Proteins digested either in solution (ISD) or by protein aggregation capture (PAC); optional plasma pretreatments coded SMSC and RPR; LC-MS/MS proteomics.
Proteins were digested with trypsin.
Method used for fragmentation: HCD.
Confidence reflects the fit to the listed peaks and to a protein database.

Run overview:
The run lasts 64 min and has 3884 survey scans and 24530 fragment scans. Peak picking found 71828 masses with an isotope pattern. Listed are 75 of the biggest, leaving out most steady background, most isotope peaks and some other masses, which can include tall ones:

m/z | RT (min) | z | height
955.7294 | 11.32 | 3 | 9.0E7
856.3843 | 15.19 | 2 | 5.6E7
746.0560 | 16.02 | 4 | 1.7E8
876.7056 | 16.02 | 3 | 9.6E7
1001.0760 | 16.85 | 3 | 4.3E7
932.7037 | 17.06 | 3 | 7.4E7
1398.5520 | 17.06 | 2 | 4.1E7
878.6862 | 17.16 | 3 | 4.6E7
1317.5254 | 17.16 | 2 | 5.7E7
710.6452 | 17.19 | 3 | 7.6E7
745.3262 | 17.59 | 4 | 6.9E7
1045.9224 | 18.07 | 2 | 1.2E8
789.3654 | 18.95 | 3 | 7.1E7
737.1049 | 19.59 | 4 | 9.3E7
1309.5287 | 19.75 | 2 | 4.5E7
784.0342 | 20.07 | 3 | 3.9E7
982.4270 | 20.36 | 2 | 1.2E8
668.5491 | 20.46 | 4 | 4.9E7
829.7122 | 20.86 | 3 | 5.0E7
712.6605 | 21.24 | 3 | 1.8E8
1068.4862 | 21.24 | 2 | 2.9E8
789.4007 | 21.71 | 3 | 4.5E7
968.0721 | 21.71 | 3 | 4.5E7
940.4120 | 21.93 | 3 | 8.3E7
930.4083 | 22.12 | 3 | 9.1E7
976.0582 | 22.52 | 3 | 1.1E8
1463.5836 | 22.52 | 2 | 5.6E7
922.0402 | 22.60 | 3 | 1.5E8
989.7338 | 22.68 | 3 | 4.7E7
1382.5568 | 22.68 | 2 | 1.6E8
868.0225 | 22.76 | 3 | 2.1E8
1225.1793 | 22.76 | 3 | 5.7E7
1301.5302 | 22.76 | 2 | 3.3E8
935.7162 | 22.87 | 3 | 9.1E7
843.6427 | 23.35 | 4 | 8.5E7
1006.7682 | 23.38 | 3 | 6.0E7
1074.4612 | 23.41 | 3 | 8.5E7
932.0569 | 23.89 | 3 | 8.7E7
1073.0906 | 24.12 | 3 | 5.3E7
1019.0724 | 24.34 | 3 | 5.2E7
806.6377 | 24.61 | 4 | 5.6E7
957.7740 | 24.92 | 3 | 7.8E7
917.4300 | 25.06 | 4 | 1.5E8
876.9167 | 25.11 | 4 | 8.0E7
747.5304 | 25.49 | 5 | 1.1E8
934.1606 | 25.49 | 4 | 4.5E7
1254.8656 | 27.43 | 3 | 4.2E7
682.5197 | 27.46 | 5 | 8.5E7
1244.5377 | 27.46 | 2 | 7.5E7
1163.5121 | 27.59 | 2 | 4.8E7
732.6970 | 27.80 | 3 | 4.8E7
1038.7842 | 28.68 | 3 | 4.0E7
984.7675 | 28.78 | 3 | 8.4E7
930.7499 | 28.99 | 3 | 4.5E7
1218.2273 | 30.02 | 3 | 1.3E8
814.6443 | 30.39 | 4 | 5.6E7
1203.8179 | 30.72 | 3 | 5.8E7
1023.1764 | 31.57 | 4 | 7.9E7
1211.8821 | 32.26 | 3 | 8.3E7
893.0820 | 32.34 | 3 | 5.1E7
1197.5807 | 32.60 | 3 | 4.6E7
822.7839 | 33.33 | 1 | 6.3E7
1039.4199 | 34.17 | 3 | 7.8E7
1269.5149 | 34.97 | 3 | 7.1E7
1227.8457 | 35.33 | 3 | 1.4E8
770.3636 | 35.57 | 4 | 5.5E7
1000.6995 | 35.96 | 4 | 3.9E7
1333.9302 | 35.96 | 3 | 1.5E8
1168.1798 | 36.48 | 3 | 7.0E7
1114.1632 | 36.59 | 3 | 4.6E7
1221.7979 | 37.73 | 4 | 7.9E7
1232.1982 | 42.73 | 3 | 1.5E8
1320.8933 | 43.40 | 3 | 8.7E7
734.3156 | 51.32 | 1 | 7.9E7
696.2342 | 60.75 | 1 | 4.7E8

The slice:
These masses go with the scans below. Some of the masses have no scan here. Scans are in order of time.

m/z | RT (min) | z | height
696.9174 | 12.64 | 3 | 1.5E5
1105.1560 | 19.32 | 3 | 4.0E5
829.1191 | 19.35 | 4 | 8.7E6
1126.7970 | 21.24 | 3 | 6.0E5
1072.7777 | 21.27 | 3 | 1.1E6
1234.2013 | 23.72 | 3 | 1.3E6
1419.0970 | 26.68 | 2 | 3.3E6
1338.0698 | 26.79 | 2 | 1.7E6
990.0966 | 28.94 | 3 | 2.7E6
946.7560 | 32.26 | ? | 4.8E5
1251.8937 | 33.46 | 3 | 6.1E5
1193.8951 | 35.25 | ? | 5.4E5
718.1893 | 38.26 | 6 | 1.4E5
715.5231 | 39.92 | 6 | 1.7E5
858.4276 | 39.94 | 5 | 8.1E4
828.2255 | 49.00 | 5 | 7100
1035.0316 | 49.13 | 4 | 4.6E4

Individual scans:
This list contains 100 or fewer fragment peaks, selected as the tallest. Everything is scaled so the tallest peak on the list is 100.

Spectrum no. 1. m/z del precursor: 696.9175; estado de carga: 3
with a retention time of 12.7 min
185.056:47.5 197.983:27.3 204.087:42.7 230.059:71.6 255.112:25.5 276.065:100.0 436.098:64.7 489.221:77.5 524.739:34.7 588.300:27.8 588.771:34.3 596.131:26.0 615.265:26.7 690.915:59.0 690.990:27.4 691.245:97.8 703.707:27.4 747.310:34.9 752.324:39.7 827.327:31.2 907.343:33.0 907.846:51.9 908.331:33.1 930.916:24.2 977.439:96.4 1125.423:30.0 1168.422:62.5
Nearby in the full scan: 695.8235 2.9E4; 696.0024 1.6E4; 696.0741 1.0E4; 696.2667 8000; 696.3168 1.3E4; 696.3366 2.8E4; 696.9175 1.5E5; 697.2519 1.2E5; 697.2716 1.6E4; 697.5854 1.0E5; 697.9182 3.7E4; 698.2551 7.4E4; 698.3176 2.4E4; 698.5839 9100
Peptide call: C[Carbamidomethyl]DC[Carbamidomethyl]C[Carbamidomethyl]SDDQAPQHGC[Carbamidomethyl]NHK (confidence 0.99)
Ions assigned:
  615.27 y_5+
  752.32 y_6+
  977.44 y_8+
  489.22 y_8++
  524.74 y_9++
  588.77 y_10++
  747.31 y_13++
  827.33 y_14++
  907.34 y_15++
  276.07 b_2+
  436.10 b_3+
  596.13 b_4+
  690.92 precursor-H2O+++
  691.25 precursor-NH3+++
  907.85 y_15++ isotope

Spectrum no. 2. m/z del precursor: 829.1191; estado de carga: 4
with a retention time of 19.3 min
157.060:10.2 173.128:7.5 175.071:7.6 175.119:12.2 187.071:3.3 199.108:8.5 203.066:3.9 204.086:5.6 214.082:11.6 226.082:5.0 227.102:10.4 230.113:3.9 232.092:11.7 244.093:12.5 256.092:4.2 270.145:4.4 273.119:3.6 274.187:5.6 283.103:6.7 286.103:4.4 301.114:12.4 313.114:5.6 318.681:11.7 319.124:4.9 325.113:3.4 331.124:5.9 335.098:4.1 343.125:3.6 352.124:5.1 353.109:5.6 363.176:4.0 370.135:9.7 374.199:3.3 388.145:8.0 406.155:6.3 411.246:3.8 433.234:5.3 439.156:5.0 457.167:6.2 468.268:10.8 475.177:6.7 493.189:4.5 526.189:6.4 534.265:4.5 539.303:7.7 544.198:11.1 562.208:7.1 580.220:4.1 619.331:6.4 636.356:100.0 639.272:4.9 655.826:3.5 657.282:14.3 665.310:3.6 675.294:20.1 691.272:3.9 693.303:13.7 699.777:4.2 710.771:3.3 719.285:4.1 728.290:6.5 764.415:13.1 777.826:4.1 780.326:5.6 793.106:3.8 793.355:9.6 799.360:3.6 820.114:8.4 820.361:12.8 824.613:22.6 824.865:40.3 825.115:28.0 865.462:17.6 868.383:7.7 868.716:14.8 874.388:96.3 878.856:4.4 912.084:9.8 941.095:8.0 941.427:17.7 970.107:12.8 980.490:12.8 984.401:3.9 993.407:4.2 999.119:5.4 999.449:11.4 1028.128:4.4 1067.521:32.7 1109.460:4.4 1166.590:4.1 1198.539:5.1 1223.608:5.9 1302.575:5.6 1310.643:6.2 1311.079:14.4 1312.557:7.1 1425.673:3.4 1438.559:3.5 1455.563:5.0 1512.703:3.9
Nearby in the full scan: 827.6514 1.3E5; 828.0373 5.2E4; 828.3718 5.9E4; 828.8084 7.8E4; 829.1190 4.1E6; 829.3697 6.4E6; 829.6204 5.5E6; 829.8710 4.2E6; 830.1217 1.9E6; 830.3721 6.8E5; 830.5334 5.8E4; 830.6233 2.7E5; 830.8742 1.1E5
Peptide call: SGSSSSSIPESQSNHSNQSDSGVSDTQPAGHVR (confidence 0.98)
Ions assigned:
  175.12 y_1+
  274.19 y_2+
  411.25 y_3+
  468.27 y_4+
  539.30 y_5+
  636.36 y_6+
  318.68 y_6++
  764.42 y_7+
  865.46 y_8+
  433.23 y_8++
  980.49 y_9+
  1067.52 y_10+
  534.27 y_10++
  1166.59 y_11+
  1223.61 y_12+
  1310.64 y_13+
  655.83 y_13++
  1425.67 y_14+
  1512.70 y_15+
  1311.08 y_25++
  874.39 y_25+++
  912.08 y_26+++
  941.10 y_27+++
  970.11 y_28+++
  999.12 y_29+++
  1028.13 y_30+++
  793.11 y_31++++
  232.09 b_3+
  319.12 b_4+
  406.16 b_5+
  493.19 b_6+
  580.22 b_7+
  693.30 b_8+
  780.33 b_16++
  619.33 y_6-NH3+
  374.20 y_7-NH3++
  1302.58 y_25-NH3++
  214.08 b_3-H2O+
  301.11 b_4-H2O+
  388.15 b_5-H2O+
  475.18 b_6-H2O+
  562.21 b_7-H2O+
  675.29 b_8-H2O+
  993.41 b_20-H2O++
  665.31 a_8+
  824.61 precursor-H2O++++
  824.87 precursor-NH3++++
  157.06 int SS-H2O
  175.07 int SS
  199.11 int PE-CO
  203.07 int SD
  227.10 int PE
  230.11 int TQ
  313.11 int QSD-H2O
  331.12 int QSD
  363.18 int PAGH
  793.36 y_31++++ isotope
  825.12 precursor-NH3++++ isotope
  941.43 y_27+++ isotope
  999.45 y_29+++ isotope

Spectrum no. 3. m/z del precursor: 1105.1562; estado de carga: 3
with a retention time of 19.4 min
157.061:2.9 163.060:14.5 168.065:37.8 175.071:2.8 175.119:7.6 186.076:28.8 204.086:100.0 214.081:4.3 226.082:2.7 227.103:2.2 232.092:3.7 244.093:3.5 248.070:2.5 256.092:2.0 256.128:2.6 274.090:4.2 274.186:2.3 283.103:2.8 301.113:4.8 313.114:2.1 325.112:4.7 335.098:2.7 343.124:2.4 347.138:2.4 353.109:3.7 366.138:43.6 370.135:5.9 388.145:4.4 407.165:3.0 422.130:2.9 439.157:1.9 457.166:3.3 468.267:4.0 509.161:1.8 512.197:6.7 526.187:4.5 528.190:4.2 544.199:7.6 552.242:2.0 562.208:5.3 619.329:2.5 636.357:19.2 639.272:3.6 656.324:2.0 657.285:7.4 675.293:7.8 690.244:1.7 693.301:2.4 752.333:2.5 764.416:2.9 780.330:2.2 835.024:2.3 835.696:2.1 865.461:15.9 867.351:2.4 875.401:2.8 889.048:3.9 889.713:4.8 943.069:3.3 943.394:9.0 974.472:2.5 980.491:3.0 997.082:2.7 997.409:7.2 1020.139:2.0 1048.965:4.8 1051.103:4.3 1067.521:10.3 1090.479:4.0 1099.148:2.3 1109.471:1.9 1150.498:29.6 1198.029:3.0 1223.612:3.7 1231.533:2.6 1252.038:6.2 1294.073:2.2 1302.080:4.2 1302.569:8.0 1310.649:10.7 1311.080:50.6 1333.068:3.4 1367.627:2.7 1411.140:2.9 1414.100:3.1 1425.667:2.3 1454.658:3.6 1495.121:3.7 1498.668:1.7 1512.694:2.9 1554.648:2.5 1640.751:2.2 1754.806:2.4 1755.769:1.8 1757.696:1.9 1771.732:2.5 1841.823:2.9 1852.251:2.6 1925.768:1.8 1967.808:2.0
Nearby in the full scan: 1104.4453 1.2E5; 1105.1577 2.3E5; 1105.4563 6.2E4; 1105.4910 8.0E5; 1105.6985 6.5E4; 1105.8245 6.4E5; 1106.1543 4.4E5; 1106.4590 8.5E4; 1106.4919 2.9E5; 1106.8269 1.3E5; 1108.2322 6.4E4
Same neutral mass as scan 2, at another charge and at about the same time. Recurring here: that scan's y_8+, y_9+, y_10+, y_12+, y_13+, y_14+, y_15+ and y_25++.
Peptide call: SGSSSSSIPESQSNHSNQSDSGVSDTQPAGHVR (confidence 0.99)
Ions assigned:
  175.12 y_1+
  274.19 y_2+
  468.27 y_4+
  636.36 y_6+
  764.42 y_7+
  865.46 y_8+
  980.49 y_9+
  1067.52 y_10+
  1223.61 y_12+
  1310.65 y_13+
  1425.67 y_14+
  1512.69 y_15+
  1640.75 y_16+
  1754.81 y_17+
  1841.82 y_18+
  1090.48 y_21++
  1198.03 y_23++
  1311.08 y_25++
  1367.63 y_26++
  1411.14 y_27++
  1454.66 y_28++
  232.09 b_3+
  693.30 b_8+
  780.33 b_16++
  619.33 y_6-NH3+
  1302.08 y_25-H2O++
  1302.57 y_25-NH3++
  214.08 b_3-H2O+
  301.11 b_4-H2O+
  388.15 b_5-H2O+
  562.21 b_7-H2O+
  675.29 b_8-H2O+
  1099.15 precursor-H2O+++

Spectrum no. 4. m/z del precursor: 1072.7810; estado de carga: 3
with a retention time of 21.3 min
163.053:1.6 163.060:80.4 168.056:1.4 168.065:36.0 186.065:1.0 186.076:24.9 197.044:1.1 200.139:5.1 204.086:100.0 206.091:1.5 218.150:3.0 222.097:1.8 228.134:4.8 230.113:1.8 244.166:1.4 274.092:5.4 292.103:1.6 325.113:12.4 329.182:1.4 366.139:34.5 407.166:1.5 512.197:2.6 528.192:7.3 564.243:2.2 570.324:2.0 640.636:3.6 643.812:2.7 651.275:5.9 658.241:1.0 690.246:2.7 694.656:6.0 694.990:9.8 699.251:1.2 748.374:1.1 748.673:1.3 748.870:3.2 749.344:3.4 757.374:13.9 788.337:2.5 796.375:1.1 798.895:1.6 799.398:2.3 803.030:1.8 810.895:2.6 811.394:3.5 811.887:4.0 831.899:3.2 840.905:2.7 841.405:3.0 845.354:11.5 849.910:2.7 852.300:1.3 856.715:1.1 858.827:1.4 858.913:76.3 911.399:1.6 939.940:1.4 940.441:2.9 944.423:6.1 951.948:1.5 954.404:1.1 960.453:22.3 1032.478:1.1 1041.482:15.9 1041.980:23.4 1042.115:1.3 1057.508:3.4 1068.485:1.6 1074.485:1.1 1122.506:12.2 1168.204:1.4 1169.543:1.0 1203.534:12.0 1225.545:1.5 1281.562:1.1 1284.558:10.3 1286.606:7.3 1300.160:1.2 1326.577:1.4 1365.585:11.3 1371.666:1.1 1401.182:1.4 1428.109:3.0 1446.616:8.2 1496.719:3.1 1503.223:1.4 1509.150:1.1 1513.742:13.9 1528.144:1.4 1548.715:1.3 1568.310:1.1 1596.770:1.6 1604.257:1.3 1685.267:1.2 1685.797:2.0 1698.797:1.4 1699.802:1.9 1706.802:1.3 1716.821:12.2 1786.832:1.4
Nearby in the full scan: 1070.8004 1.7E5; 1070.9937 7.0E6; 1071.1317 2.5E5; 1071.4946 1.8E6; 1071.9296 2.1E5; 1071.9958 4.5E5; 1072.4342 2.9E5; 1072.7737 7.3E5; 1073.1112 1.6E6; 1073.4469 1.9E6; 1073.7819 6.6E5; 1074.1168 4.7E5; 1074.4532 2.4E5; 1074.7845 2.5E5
Peptide call: NITQIVGHSGC[Carbamidomethyl]EAK with an N-glycan of about 1703 Da, composition not settled (confidence 0.90)
Ions assigned:
  218.15 y_2+
  564.24 y_5+
  651.28 y_6+
  788.34 y_7+
  845.35 y_8+
  944.42 y_9+
  1057.51 y_10+
  1286.61 y_12+
  643.81 y_12++
  228.13 b_2+
  329.18 b_3+
  570.32 b_5+
  200.14 a_2+
  168.07 HexNAc-2H2O oxonium
  186.08 HexNAc-H2O oxonium
  204.09 HexNAc oxonium
  366.14 HexHexNAc oxonium
  528.19 Hex2HexNAc oxonium
  640.64 Y2+++
  694.66 Y3+++
  748.67 Y4+++
  757.37 Y0++
  858.91 Y1++
  960.45 Y2++
  1041.48 Y3++
  1122.51 Y4++
  1203.53 Y5++
  1513.74 Y0+
  1716.82 Y1+
  230.11 int TQ
  694.99 Y3+++ isotope
  1041.98 Y3++ isotope

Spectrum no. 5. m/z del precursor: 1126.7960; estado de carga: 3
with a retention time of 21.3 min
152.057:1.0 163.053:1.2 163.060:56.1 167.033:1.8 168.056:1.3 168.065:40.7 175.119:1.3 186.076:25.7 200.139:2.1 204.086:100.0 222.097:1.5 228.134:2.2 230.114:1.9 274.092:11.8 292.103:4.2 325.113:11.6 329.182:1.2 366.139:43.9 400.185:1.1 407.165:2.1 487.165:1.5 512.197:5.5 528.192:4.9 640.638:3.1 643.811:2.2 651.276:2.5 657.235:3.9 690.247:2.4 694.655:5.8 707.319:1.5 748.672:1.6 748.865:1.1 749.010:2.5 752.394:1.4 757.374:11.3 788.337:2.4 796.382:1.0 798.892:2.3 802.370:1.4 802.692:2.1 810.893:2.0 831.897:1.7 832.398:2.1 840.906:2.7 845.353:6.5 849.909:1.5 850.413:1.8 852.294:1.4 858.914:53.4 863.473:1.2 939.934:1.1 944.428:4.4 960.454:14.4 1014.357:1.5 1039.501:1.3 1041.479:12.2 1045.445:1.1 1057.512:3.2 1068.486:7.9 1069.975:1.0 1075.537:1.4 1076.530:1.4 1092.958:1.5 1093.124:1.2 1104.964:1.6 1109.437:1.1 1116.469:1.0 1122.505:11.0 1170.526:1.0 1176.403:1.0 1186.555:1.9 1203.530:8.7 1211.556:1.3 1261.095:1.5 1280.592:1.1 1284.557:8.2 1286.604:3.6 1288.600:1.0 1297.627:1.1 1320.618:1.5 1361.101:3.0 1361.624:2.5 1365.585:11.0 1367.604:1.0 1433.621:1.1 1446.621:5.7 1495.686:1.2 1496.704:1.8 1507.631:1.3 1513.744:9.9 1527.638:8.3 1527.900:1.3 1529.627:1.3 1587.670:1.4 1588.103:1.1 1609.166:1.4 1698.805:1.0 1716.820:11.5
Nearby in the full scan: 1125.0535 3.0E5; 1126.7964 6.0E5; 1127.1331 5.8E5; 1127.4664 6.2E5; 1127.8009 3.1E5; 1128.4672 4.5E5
Peptide call: NITQIVGHSGC[Carbamidomethyl]EAK with an N-glycan of about 1865 Da, composition not settled (confidence 0.90)
Ions assigned:
  651.28 y_6+
  788.34 y_7+
  845.35 y_8+
  944.43 y_9+
  1057.51 y_10+
  1286.60 y_12+
  643.81 y_12++
  228.13 b_2+
  329.18 b_3+
  863.47 b_8+
  1039.50 y_10-H2O+
  200.14 a_2+
  168.07 HexNAc-2H2O oxonium
  186.08 HexNAc-H2O oxonium
  204.09 HexNAc oxonium
  366.14 HexHexNAc oxonium
  528.19 Hex2HexNAc oxonium
  640.64 Y2+++
  694.66 Y3+++
  748.67 Y4+++
  757.37 Y0++
  802.69 Y5+++
  858.91 Y1++
  960.45 Y2++
  1041.48 Y3++
  1122.51 Y4++
  1203.53 Y5++
  1513.74 Y0+
  1716.82 Y1+
  230.11 int TQ
  749.01 Y4+++ isotope

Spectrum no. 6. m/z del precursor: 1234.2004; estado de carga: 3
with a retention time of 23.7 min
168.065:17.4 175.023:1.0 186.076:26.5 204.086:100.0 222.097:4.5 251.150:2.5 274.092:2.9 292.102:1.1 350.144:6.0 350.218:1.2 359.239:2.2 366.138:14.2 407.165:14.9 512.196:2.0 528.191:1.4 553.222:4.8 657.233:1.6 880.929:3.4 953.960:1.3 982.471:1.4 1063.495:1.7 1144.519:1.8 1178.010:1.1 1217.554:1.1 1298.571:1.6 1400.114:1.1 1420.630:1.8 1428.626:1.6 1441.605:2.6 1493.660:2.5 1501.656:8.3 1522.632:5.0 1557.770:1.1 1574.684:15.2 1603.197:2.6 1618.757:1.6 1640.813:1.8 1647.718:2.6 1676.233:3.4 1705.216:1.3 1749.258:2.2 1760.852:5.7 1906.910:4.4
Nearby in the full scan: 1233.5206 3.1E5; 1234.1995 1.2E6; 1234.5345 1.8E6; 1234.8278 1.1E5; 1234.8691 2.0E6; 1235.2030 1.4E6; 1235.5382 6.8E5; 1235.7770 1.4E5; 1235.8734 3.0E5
Peptide call: LHVGNYN[Glycan:HexNAc6Hex3Fuc1NeuAc1]GTAGDALR selected as M+1 (confidence 0.90)
Ions assigned:
  359.24 y_3+
  251.15 b_2+
  350.22 b_3+
  168.07 HexNAc-2H2O oxonium
  186.08 HexNAc-H2O oxonium
  204.09 HexNAc oxonium
  274.09 NeuAc-H2O oxonium
  292.10 NeuAc oxonium
  366.14 HexHexNAc oxonium
  512.20 HexHexNAcFuc oxonium
  528.19 Hex2HexNAc oxonium
  657.23 HexHexNAcNeuAc oxonium
  880.93 Y1++
  953.96 Y1+Fuc++
  982.47 Y2++
  1063.50 Y3++
  1144.52 Y4++
  1557.77 Y0+
  1760.85 Y1+
  1906.91 Y1+Fuc+

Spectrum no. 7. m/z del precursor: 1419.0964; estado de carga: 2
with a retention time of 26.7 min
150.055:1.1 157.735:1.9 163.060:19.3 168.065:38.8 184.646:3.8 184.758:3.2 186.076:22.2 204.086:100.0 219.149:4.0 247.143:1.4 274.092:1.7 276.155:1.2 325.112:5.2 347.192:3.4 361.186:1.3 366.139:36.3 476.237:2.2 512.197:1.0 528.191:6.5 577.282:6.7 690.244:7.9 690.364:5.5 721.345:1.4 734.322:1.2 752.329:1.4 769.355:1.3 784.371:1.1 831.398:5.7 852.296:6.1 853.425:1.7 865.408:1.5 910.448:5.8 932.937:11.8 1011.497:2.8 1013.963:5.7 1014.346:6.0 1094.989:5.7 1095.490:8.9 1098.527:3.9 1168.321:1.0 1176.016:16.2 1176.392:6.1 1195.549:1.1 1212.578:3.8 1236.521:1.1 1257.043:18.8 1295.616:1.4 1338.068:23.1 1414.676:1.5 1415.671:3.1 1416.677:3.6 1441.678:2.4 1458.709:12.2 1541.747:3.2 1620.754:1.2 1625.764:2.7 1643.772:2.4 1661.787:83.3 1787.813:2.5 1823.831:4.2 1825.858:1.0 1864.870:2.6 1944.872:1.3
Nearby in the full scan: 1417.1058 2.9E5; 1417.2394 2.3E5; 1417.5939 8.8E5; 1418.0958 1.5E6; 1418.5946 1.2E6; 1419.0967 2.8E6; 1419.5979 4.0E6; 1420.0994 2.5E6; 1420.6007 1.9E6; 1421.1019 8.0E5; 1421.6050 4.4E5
Peptide call: FVNSTGYLTEAEK, glycosylated (about 1378 Da of glycan, composition uncertain) (confidence 0.90)
Ions assigned:
  276.16 y_2+
  347.19 y_3+
  476.24 y_4+
  577.28 y_5+
  690.36 y_6+
  853.43 y_7+
  910.45 y_8+
  1011.50 y_9+
  1098.53 y_10+
  1212.58 y_11+
  247.14 b_2+
  361.19 b_3+
  769.36 b_7+
  1195.55 y_11-NH3+
  752.33 b_7-NH3+
  865.41 b_8-NH3+
  1095.49 b_10-NH3+
  219.15 a_2+
  168.07 HexNAc-2H2O oxonium
  186.08 HexNAc-H2O oxonium
  204.09 HexNAc oxonium
  366.14 HexHexNAc oxonium
  528.19 Hex2HexNAc oxonium
  831.40 Y1++
  932.94 Y2++
  1013.96 Y3++
  1094.99 Y4++
  1176.02 Y5++
  1458.71 Y0+
  1661.79 Y1+
  1864.87 Y2+

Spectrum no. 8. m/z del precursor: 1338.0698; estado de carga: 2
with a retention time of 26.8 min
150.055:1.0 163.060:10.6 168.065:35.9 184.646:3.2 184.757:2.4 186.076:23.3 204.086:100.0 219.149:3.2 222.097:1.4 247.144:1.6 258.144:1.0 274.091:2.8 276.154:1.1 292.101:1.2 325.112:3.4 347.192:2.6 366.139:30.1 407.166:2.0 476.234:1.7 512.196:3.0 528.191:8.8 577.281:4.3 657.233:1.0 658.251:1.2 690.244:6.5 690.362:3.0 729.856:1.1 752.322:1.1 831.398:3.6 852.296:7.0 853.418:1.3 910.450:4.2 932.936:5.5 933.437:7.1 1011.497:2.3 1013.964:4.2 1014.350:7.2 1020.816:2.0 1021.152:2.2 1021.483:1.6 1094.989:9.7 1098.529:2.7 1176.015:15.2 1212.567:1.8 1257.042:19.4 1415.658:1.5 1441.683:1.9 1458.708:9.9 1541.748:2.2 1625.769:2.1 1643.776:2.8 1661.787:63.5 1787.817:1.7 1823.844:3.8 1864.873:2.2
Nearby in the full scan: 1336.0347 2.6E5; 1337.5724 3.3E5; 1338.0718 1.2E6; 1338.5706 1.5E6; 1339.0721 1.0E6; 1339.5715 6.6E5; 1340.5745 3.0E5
Peptide call: FVNSTGYLTEAEK, glycosylated (about 1216 Da of glycan, composition uncertain) (confidence 0.90)
Ions assigned:
  276.15 y_2+
  347.19 y_3+
  476.23 y_4+
  577.28 y_5+
  690.36 y_6+
  910.45 y_8+
  1011.50 y_9+
  1098.53 y_10+
  1212.57 y_11+
  247.14 b_2+
  258.14 y_2-H2O+
  752.32 b_7-NH3+
  219.15 a_2+
  168.07 HexNAc-2H2O oxonium
  186.08 HexNAc-H2O oxonium
  204.09 HexNAc oxonium
  366.14 HexHexNAc oxonium
  528.19 Hex2HexNAc oxonium
  729.86 Y0++
  831.40 Y1++
  932.94 Y2++
  1013.96 Y3++
  1094.99 Y4++
  1176.02 Y5++
  1458.71 Y0+
  1661.79 Y1+
  1864.87 Y2+
  933.44 Y2++ isotope

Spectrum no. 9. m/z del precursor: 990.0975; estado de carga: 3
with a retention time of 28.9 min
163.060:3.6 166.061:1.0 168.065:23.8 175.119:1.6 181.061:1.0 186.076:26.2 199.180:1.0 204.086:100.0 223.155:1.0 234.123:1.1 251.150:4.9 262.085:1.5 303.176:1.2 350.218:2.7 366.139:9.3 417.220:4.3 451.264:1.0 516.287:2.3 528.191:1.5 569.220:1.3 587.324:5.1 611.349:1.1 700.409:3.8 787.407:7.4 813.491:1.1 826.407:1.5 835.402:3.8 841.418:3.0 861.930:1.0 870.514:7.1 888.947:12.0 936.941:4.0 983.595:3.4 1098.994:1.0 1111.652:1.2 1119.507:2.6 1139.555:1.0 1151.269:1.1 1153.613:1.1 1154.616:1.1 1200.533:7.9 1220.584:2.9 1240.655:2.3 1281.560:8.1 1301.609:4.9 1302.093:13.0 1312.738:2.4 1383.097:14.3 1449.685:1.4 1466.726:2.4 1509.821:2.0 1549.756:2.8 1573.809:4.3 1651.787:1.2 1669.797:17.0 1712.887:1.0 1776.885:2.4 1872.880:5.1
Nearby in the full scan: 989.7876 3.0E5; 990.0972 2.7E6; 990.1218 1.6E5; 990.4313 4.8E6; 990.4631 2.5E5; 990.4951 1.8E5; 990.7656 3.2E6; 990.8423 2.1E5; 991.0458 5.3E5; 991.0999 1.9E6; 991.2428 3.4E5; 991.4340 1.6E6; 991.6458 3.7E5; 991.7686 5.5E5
Peptide call: LHVTLYN[Glycan:HexNAc5Hex3]C[Carbamidomethyl]SFGR (confidence 0.90)
Ions assigned:
  175.12 y_1+
  251.15 b_2+
  350.22 b_3+
  451.26 b_4+
  223.16 a_2+
  168.07 HexNAc-2H2O oxonium
  186.08 HexNAc-H2O oxonium
  204.09 HexNAc oxonium
  366.14 HexHexNAc oxonium
  528.19 Hex2HexNAc oxonium
  835.40 Y1++
  936.94 Y2++
  1098.99 Y4++
  1466.73 Y0+
  1669.80 Y1+
  1872.88 Y2+

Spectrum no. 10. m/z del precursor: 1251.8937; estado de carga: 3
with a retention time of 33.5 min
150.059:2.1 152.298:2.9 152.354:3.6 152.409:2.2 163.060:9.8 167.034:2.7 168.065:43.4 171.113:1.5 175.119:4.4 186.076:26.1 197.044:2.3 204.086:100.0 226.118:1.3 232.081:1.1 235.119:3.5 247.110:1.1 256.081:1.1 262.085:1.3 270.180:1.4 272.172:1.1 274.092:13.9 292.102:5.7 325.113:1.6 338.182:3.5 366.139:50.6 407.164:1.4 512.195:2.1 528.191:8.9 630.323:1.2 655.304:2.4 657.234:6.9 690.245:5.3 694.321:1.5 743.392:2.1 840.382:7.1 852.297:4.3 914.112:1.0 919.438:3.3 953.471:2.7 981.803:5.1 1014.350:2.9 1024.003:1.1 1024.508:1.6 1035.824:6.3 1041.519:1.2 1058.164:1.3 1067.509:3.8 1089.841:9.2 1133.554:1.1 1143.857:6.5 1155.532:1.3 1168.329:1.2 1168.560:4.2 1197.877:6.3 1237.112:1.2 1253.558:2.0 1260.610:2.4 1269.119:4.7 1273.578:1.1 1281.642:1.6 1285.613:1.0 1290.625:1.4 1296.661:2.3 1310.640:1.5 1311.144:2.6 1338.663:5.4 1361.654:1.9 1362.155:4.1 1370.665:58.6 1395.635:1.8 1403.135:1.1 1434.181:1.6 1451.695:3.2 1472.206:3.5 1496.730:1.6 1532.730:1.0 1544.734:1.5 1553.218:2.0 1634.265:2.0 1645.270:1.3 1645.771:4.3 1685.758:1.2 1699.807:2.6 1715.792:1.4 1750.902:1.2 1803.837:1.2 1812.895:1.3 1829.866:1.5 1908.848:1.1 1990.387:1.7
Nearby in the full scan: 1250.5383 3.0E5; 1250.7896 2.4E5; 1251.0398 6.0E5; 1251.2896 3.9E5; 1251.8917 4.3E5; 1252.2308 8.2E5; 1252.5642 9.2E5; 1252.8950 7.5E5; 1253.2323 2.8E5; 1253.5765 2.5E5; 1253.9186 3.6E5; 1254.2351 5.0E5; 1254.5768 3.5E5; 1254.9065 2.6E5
Peptide call: GLVM[Oxidation]NYPHITNLTNLGQSTEYR, glycosylated (about 1216 Da of glycan, composition uncertain) (confidence 0.90)
Ions assigned:
  175.12 y_1+
  338.18 y_2+
  655.30 y_5+
  840.38 y_7+
  953.47 y_8+
  1067.51 y_9+
  1168.56 y_10+
  1281.64 y_11+
  1496.73 y_13+
  171.11 b_2+
  270.18 b_3+
  694.32 b_6+
  1041.52 b_9+
  630.32 b_6-CH4SO+
  168.07 HexNAc-2H2O oxonium
  186.08 HexNAc-H2O oxonium
  204.09 HexNAc oxonium
  366.14 HexHexNAc oxonium
  528.19 Hex2HexNAc oxonium
  914.11 Y1+++
  981.80 Y2+++
  1035.82 Y3+++
  1089.84 Y4+++
  1143.86 Y5+++
  1269.12 Y0++
  1370.67 Y1++
  1472.21 Y2++
  1553.22 Y3++
  1634.27 Y4++
  235.12 int PH
  247.11 int VM[Oxidation]
  262.09 int M[Oxidation]N

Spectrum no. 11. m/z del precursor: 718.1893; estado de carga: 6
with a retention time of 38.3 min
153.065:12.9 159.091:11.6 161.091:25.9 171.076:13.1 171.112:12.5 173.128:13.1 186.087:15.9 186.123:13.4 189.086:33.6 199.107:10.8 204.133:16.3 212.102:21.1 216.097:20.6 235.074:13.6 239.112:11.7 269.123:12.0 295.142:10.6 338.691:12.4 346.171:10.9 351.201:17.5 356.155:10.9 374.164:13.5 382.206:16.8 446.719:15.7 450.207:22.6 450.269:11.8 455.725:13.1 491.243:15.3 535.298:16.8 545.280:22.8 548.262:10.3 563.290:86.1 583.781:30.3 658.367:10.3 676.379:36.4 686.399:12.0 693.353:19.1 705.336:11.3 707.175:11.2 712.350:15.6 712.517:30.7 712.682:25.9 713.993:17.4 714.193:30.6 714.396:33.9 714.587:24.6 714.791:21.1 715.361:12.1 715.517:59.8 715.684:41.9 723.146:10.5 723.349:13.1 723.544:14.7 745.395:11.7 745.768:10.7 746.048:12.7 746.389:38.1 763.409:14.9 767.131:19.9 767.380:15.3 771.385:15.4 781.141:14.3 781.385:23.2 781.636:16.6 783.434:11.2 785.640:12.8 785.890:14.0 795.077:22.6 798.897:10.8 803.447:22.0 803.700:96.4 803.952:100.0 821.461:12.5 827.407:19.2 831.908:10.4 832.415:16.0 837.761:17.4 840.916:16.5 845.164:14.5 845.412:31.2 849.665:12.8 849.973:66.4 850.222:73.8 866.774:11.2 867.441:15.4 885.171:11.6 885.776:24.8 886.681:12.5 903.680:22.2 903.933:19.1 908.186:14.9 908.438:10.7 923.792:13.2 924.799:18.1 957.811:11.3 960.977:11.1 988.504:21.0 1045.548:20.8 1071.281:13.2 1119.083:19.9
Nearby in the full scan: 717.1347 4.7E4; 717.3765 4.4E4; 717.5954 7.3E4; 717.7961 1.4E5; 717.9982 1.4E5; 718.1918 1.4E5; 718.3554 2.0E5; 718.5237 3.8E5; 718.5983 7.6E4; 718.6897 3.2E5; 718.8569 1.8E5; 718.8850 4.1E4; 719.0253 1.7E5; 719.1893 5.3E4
Peptide call: HTGPGILSM[Oxidation]ANAGPNTNGSQFFIC[Carbamidomethyl]TAKTEWLDGKHVVFGK (confidence 0.99)
Ions assigned:
  204.13 y_2+
  351.20 y_3+
  450.27 y_4+
  686.40 y_6+
  988.50 y_17++
  746.05 y_19+++
  795.08 y_20+++
  837.76 y_21+++
  866.77 y_22+++
  885.78 y_23+++
  923.79 y_24+++
  239.11 b_2+
  450.21 b_5+
  563.29 b_6+
  676.38 b_7+
  338.69 b_7++
  763.41 b_8+
  382.21 b_8++
  455.73 b_9++
  491.24 b_10++
  548.26 b_11++
  583.78 b_12++
  186.12 y_2-H2O+
  545.28 b_6-H2O+
  658.37 b_7-H2O+
  745.40 b_8-H2O+
  446.72 b_9-H2O++
  535.30 a_6+
  212.10 int GPG
  269.12 int GPN
  159.09 W immonium

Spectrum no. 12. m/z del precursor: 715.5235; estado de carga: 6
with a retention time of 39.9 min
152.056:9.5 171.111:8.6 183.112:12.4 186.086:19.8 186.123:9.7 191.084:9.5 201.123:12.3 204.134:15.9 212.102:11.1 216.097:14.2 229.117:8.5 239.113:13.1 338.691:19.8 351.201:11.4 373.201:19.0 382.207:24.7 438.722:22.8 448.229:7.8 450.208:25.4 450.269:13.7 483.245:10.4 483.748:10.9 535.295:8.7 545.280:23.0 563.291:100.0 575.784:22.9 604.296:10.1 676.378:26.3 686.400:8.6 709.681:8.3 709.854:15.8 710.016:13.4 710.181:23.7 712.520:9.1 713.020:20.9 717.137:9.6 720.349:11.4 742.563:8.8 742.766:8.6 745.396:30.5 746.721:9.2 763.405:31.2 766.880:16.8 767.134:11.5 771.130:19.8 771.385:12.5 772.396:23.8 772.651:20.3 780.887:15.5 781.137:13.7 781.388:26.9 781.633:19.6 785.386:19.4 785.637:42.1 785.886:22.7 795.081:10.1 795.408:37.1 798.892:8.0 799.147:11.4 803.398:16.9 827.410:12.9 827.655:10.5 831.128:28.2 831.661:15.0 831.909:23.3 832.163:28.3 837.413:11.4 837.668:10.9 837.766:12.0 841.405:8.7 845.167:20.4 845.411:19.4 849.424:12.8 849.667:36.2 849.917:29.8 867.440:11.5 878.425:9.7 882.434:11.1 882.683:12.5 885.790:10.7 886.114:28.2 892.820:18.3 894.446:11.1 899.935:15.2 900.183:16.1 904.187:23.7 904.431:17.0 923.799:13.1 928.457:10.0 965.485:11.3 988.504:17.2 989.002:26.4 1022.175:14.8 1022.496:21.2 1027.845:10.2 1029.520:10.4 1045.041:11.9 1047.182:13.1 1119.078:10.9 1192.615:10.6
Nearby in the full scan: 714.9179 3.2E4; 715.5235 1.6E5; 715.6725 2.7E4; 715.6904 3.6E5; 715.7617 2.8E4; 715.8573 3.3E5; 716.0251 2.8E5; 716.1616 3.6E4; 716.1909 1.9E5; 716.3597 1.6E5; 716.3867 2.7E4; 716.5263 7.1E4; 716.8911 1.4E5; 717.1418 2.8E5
Against scan 11, the neutral mass is about 15.99 Da lighter. The peaks in common include that scan's y_3+, y_4+, y_6+, y_17++, y_20+++, y_21+++, y_23+++ and y_24+++. Shifted by that mass, divided by the ion's charge: that scan's b_10++ to 483.25, b_12++ to 575.78.
Peptide call: HTGPGILSMANAGPNTNGSQFFIC[Carbamidomethyl]TAKTEWLDGKHVVFGK (confidence 0.99)
Ions assigned:
  204.13 y_2+
  351.20 y_3+
  450.27 y_4+
  686.40 y_6+
  988.50 y_17++
  1045.04 y_18++
  795.08 y_20+++
  837.77 y_21+++
  885.79 y_23+++
  923.80 y_24+++
  1027.85 y_27+++
  239.11 b_2+
  450.21 b_5+
  563.29 b_6+
  676.38 b_7+
  338.69 b_7++
  763.41 b_8+
  382.21 b_8++
  894.45 b_9+
  965.49 b_10+
  483.25 b_10++
  575.78 b_12++
  604.30 b_13++
  186.12 y_2-H2O+
  545.28 b_6-H2O+
  745.40 b_8-H2O+
  373.20 b_8-H2O++
  438.72 b_9-H2O++
  535.30 a_6+
  712.52 precursor-H2O^6
  212.10 int GPG
  483.75 b_10++ isotope
  989.00 y_17++ isotope

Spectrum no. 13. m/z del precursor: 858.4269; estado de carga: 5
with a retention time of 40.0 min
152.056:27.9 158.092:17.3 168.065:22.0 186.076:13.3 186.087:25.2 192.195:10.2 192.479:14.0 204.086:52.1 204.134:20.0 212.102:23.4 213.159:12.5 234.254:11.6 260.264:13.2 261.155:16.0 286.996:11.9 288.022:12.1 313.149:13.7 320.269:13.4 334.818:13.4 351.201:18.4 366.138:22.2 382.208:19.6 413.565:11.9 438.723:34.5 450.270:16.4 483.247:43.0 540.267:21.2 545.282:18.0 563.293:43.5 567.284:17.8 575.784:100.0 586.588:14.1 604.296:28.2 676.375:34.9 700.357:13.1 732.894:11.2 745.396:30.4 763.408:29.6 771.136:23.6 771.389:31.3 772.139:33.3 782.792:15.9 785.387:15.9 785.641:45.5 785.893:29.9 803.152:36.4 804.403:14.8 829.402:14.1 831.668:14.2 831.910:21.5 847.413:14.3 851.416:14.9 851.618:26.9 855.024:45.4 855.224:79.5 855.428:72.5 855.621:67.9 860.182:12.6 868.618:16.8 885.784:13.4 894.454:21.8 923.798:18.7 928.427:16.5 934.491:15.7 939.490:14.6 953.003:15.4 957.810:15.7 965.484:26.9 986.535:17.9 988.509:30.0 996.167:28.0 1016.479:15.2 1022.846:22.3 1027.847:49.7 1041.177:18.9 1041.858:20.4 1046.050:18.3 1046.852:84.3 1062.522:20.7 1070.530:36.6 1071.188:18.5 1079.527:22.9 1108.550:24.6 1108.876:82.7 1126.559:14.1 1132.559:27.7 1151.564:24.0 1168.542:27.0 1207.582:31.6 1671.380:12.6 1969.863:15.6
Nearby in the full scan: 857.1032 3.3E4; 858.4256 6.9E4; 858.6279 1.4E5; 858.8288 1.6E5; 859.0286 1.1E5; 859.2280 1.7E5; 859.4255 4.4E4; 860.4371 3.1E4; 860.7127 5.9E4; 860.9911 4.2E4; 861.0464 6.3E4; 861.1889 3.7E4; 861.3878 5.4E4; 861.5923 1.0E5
Same neutral mass as scan 12, at another charge and at about the same time. The peaks in common include that scan's b_13++, y_2+, y_3+, y_4+, y_17++, y_23+++, y_24+++ and y_27+++.
Peptide call: HTGPGILSMANAGPNTNGSQFFIC[Carbamidomethyl]TAKTEWLDGKHVVFGK (confidence 0.90)
Ions assigned:
  204.13 y_2+
  351.20 y_3+
  450.27 y_4+
  986.54 y_9+
  988.51 y_17++
  885.78 y_23+++
  923.80 y_24+++
  1027.85 y_27+++
  1046.85 y_28+++
  1070.53 y_29+++
  1108.55 y_30+++
  563.29 b_6+
  676.38 b_7+
  763.41 b_8+
  382.21 b_8++
  894.45 b_9+
  965.48 b_10+
  483.25 b_10++
  1079.53 b_11+
  540.27 b_11++
  575.78 b_12++
  1207.58 b_13+
  604.30 b_13++
  545.28 b_6-H2O+
  745.40 b_8-H2O+
  438.72 b_9-H2O++
  1132.56 b_12-H2O+
  855.02 precursor-NH3^5
  158.09 int AN-CO
  186.09 int AN
  212.10 int PN
  313.15 int PNT
  855.22 precursor-NH3^5 isotope
  855.43 precursor-NH3^5 2nd isotope
  1108.88 y_30+++ isotope

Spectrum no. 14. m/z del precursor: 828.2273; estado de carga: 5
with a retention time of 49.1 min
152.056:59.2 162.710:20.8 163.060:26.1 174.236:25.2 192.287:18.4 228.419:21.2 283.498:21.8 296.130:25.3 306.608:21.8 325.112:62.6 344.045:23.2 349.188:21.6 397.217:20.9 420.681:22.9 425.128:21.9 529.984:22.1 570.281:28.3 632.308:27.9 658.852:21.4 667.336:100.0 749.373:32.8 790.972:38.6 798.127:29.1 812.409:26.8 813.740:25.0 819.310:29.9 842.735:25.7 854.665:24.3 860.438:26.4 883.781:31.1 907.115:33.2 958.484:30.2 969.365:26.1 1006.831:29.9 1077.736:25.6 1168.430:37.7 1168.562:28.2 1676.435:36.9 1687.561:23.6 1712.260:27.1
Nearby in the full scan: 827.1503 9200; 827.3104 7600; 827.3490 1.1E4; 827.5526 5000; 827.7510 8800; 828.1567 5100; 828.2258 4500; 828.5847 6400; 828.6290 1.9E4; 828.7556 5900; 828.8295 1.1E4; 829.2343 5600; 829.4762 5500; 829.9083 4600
Peptide call: KPC[Carbamidomethyl]PDPAPVQLIVQFLEQASKPSVNEQNQVQPPPDNK (confidence 0.60)
Ions assigned:
  570.28 y_5+
  667.34 y_6+
  658.85 b_12++
  958.48 b_26+++

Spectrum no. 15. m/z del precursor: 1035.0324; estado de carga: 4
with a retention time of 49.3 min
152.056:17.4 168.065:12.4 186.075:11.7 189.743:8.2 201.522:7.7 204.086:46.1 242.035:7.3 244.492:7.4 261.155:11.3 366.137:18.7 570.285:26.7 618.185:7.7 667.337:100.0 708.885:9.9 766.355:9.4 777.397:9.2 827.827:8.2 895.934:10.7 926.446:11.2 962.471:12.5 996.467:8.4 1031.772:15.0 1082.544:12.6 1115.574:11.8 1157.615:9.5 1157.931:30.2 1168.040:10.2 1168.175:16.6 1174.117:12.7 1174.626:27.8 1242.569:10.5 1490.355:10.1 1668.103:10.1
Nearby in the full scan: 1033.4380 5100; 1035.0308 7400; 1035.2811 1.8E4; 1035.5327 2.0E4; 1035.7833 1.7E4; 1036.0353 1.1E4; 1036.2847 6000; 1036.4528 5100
Peptide call: KPC[Carbamidomethyl]PDPAPVQLIVQFLEQASKPSVNEQNQVQPPPDNK (confidence 0.60)
Ions assigned:
  261.16 y_2+
  570.29 y_5+
  667.34 y_6+
  895.93 y_16++
  766.36 b_7+
  962.47 b_9+
  1174.12 b_21++
  1174.63 b_21++ isotope

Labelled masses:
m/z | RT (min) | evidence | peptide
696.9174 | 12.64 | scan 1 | C[Carbamidomethyl]DC[Carbamidomethyl]C[Carbamidomethyl]SDDQAPQHGC[Carbamidomethyl]NHK
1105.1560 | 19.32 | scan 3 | SGSSSSSIPESQSNHSNQSDSGVSDTQPAGHVR
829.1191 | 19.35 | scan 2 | SGSSSSSIPESQSNHSNQSDSGVSDTQPAGHVR
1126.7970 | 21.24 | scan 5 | NITQIVGHSGC[Carbamidomethyl]EAK plus an N-glycan near 1865 Da; its composition is open
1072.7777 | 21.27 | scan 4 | NITQIVGHSGC[Carbamidomethyl]EAK carrying about 1703 Da of N-glycan of unsettled composition
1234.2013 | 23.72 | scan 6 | LHVGNYN[Glycan:HexNAc6Hex3Fuc1NeuAc1]GTAGDALR selected as M+1
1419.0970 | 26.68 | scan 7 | FVNSTGYLTEAEK, glycosylated (about 1378 Da of glycan, composition uncertain)
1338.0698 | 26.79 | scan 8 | FVNSTGYLTEAEK plus an N-glycan near 1216 Da; its composition is open
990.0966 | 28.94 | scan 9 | LHVTLYN[Glycan:HexNAc5Hex3]C[Carbamidomethyl]SFGR
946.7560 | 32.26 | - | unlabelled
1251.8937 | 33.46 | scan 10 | GLVM[Oxidation]NYPHITNLTNLGQSTEYR plus an N-glycan near 1216 Da; its composition is open
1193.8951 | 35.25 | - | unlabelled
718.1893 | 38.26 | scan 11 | HTGPGILSM[Oxidation]ANAGPNTNGSQFFIC[Carbamidomethyl]TAKTEWLDGKHVVFGK
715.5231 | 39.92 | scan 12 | HTGPGILSMANAGPNTNGSQFFIC[Carbamidomethyl]TAKTEWLDGKHVVFGK
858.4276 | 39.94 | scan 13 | HTGPGILSMANAGPNTNGSQFFIC[Carbamidomethyl]TAKTEWLDGKHVVFGK
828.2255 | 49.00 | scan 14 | KPC[Carbamidomethyl]PDPAPVQLIVQFLEQASKPSVNEQNQVQPPPDNK (uncertain)
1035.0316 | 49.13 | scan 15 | KPC[Carbamidomethyl]PDPAPVQLIVQFLEQASKPSVNEQNQVQPPPDNK (uncertain)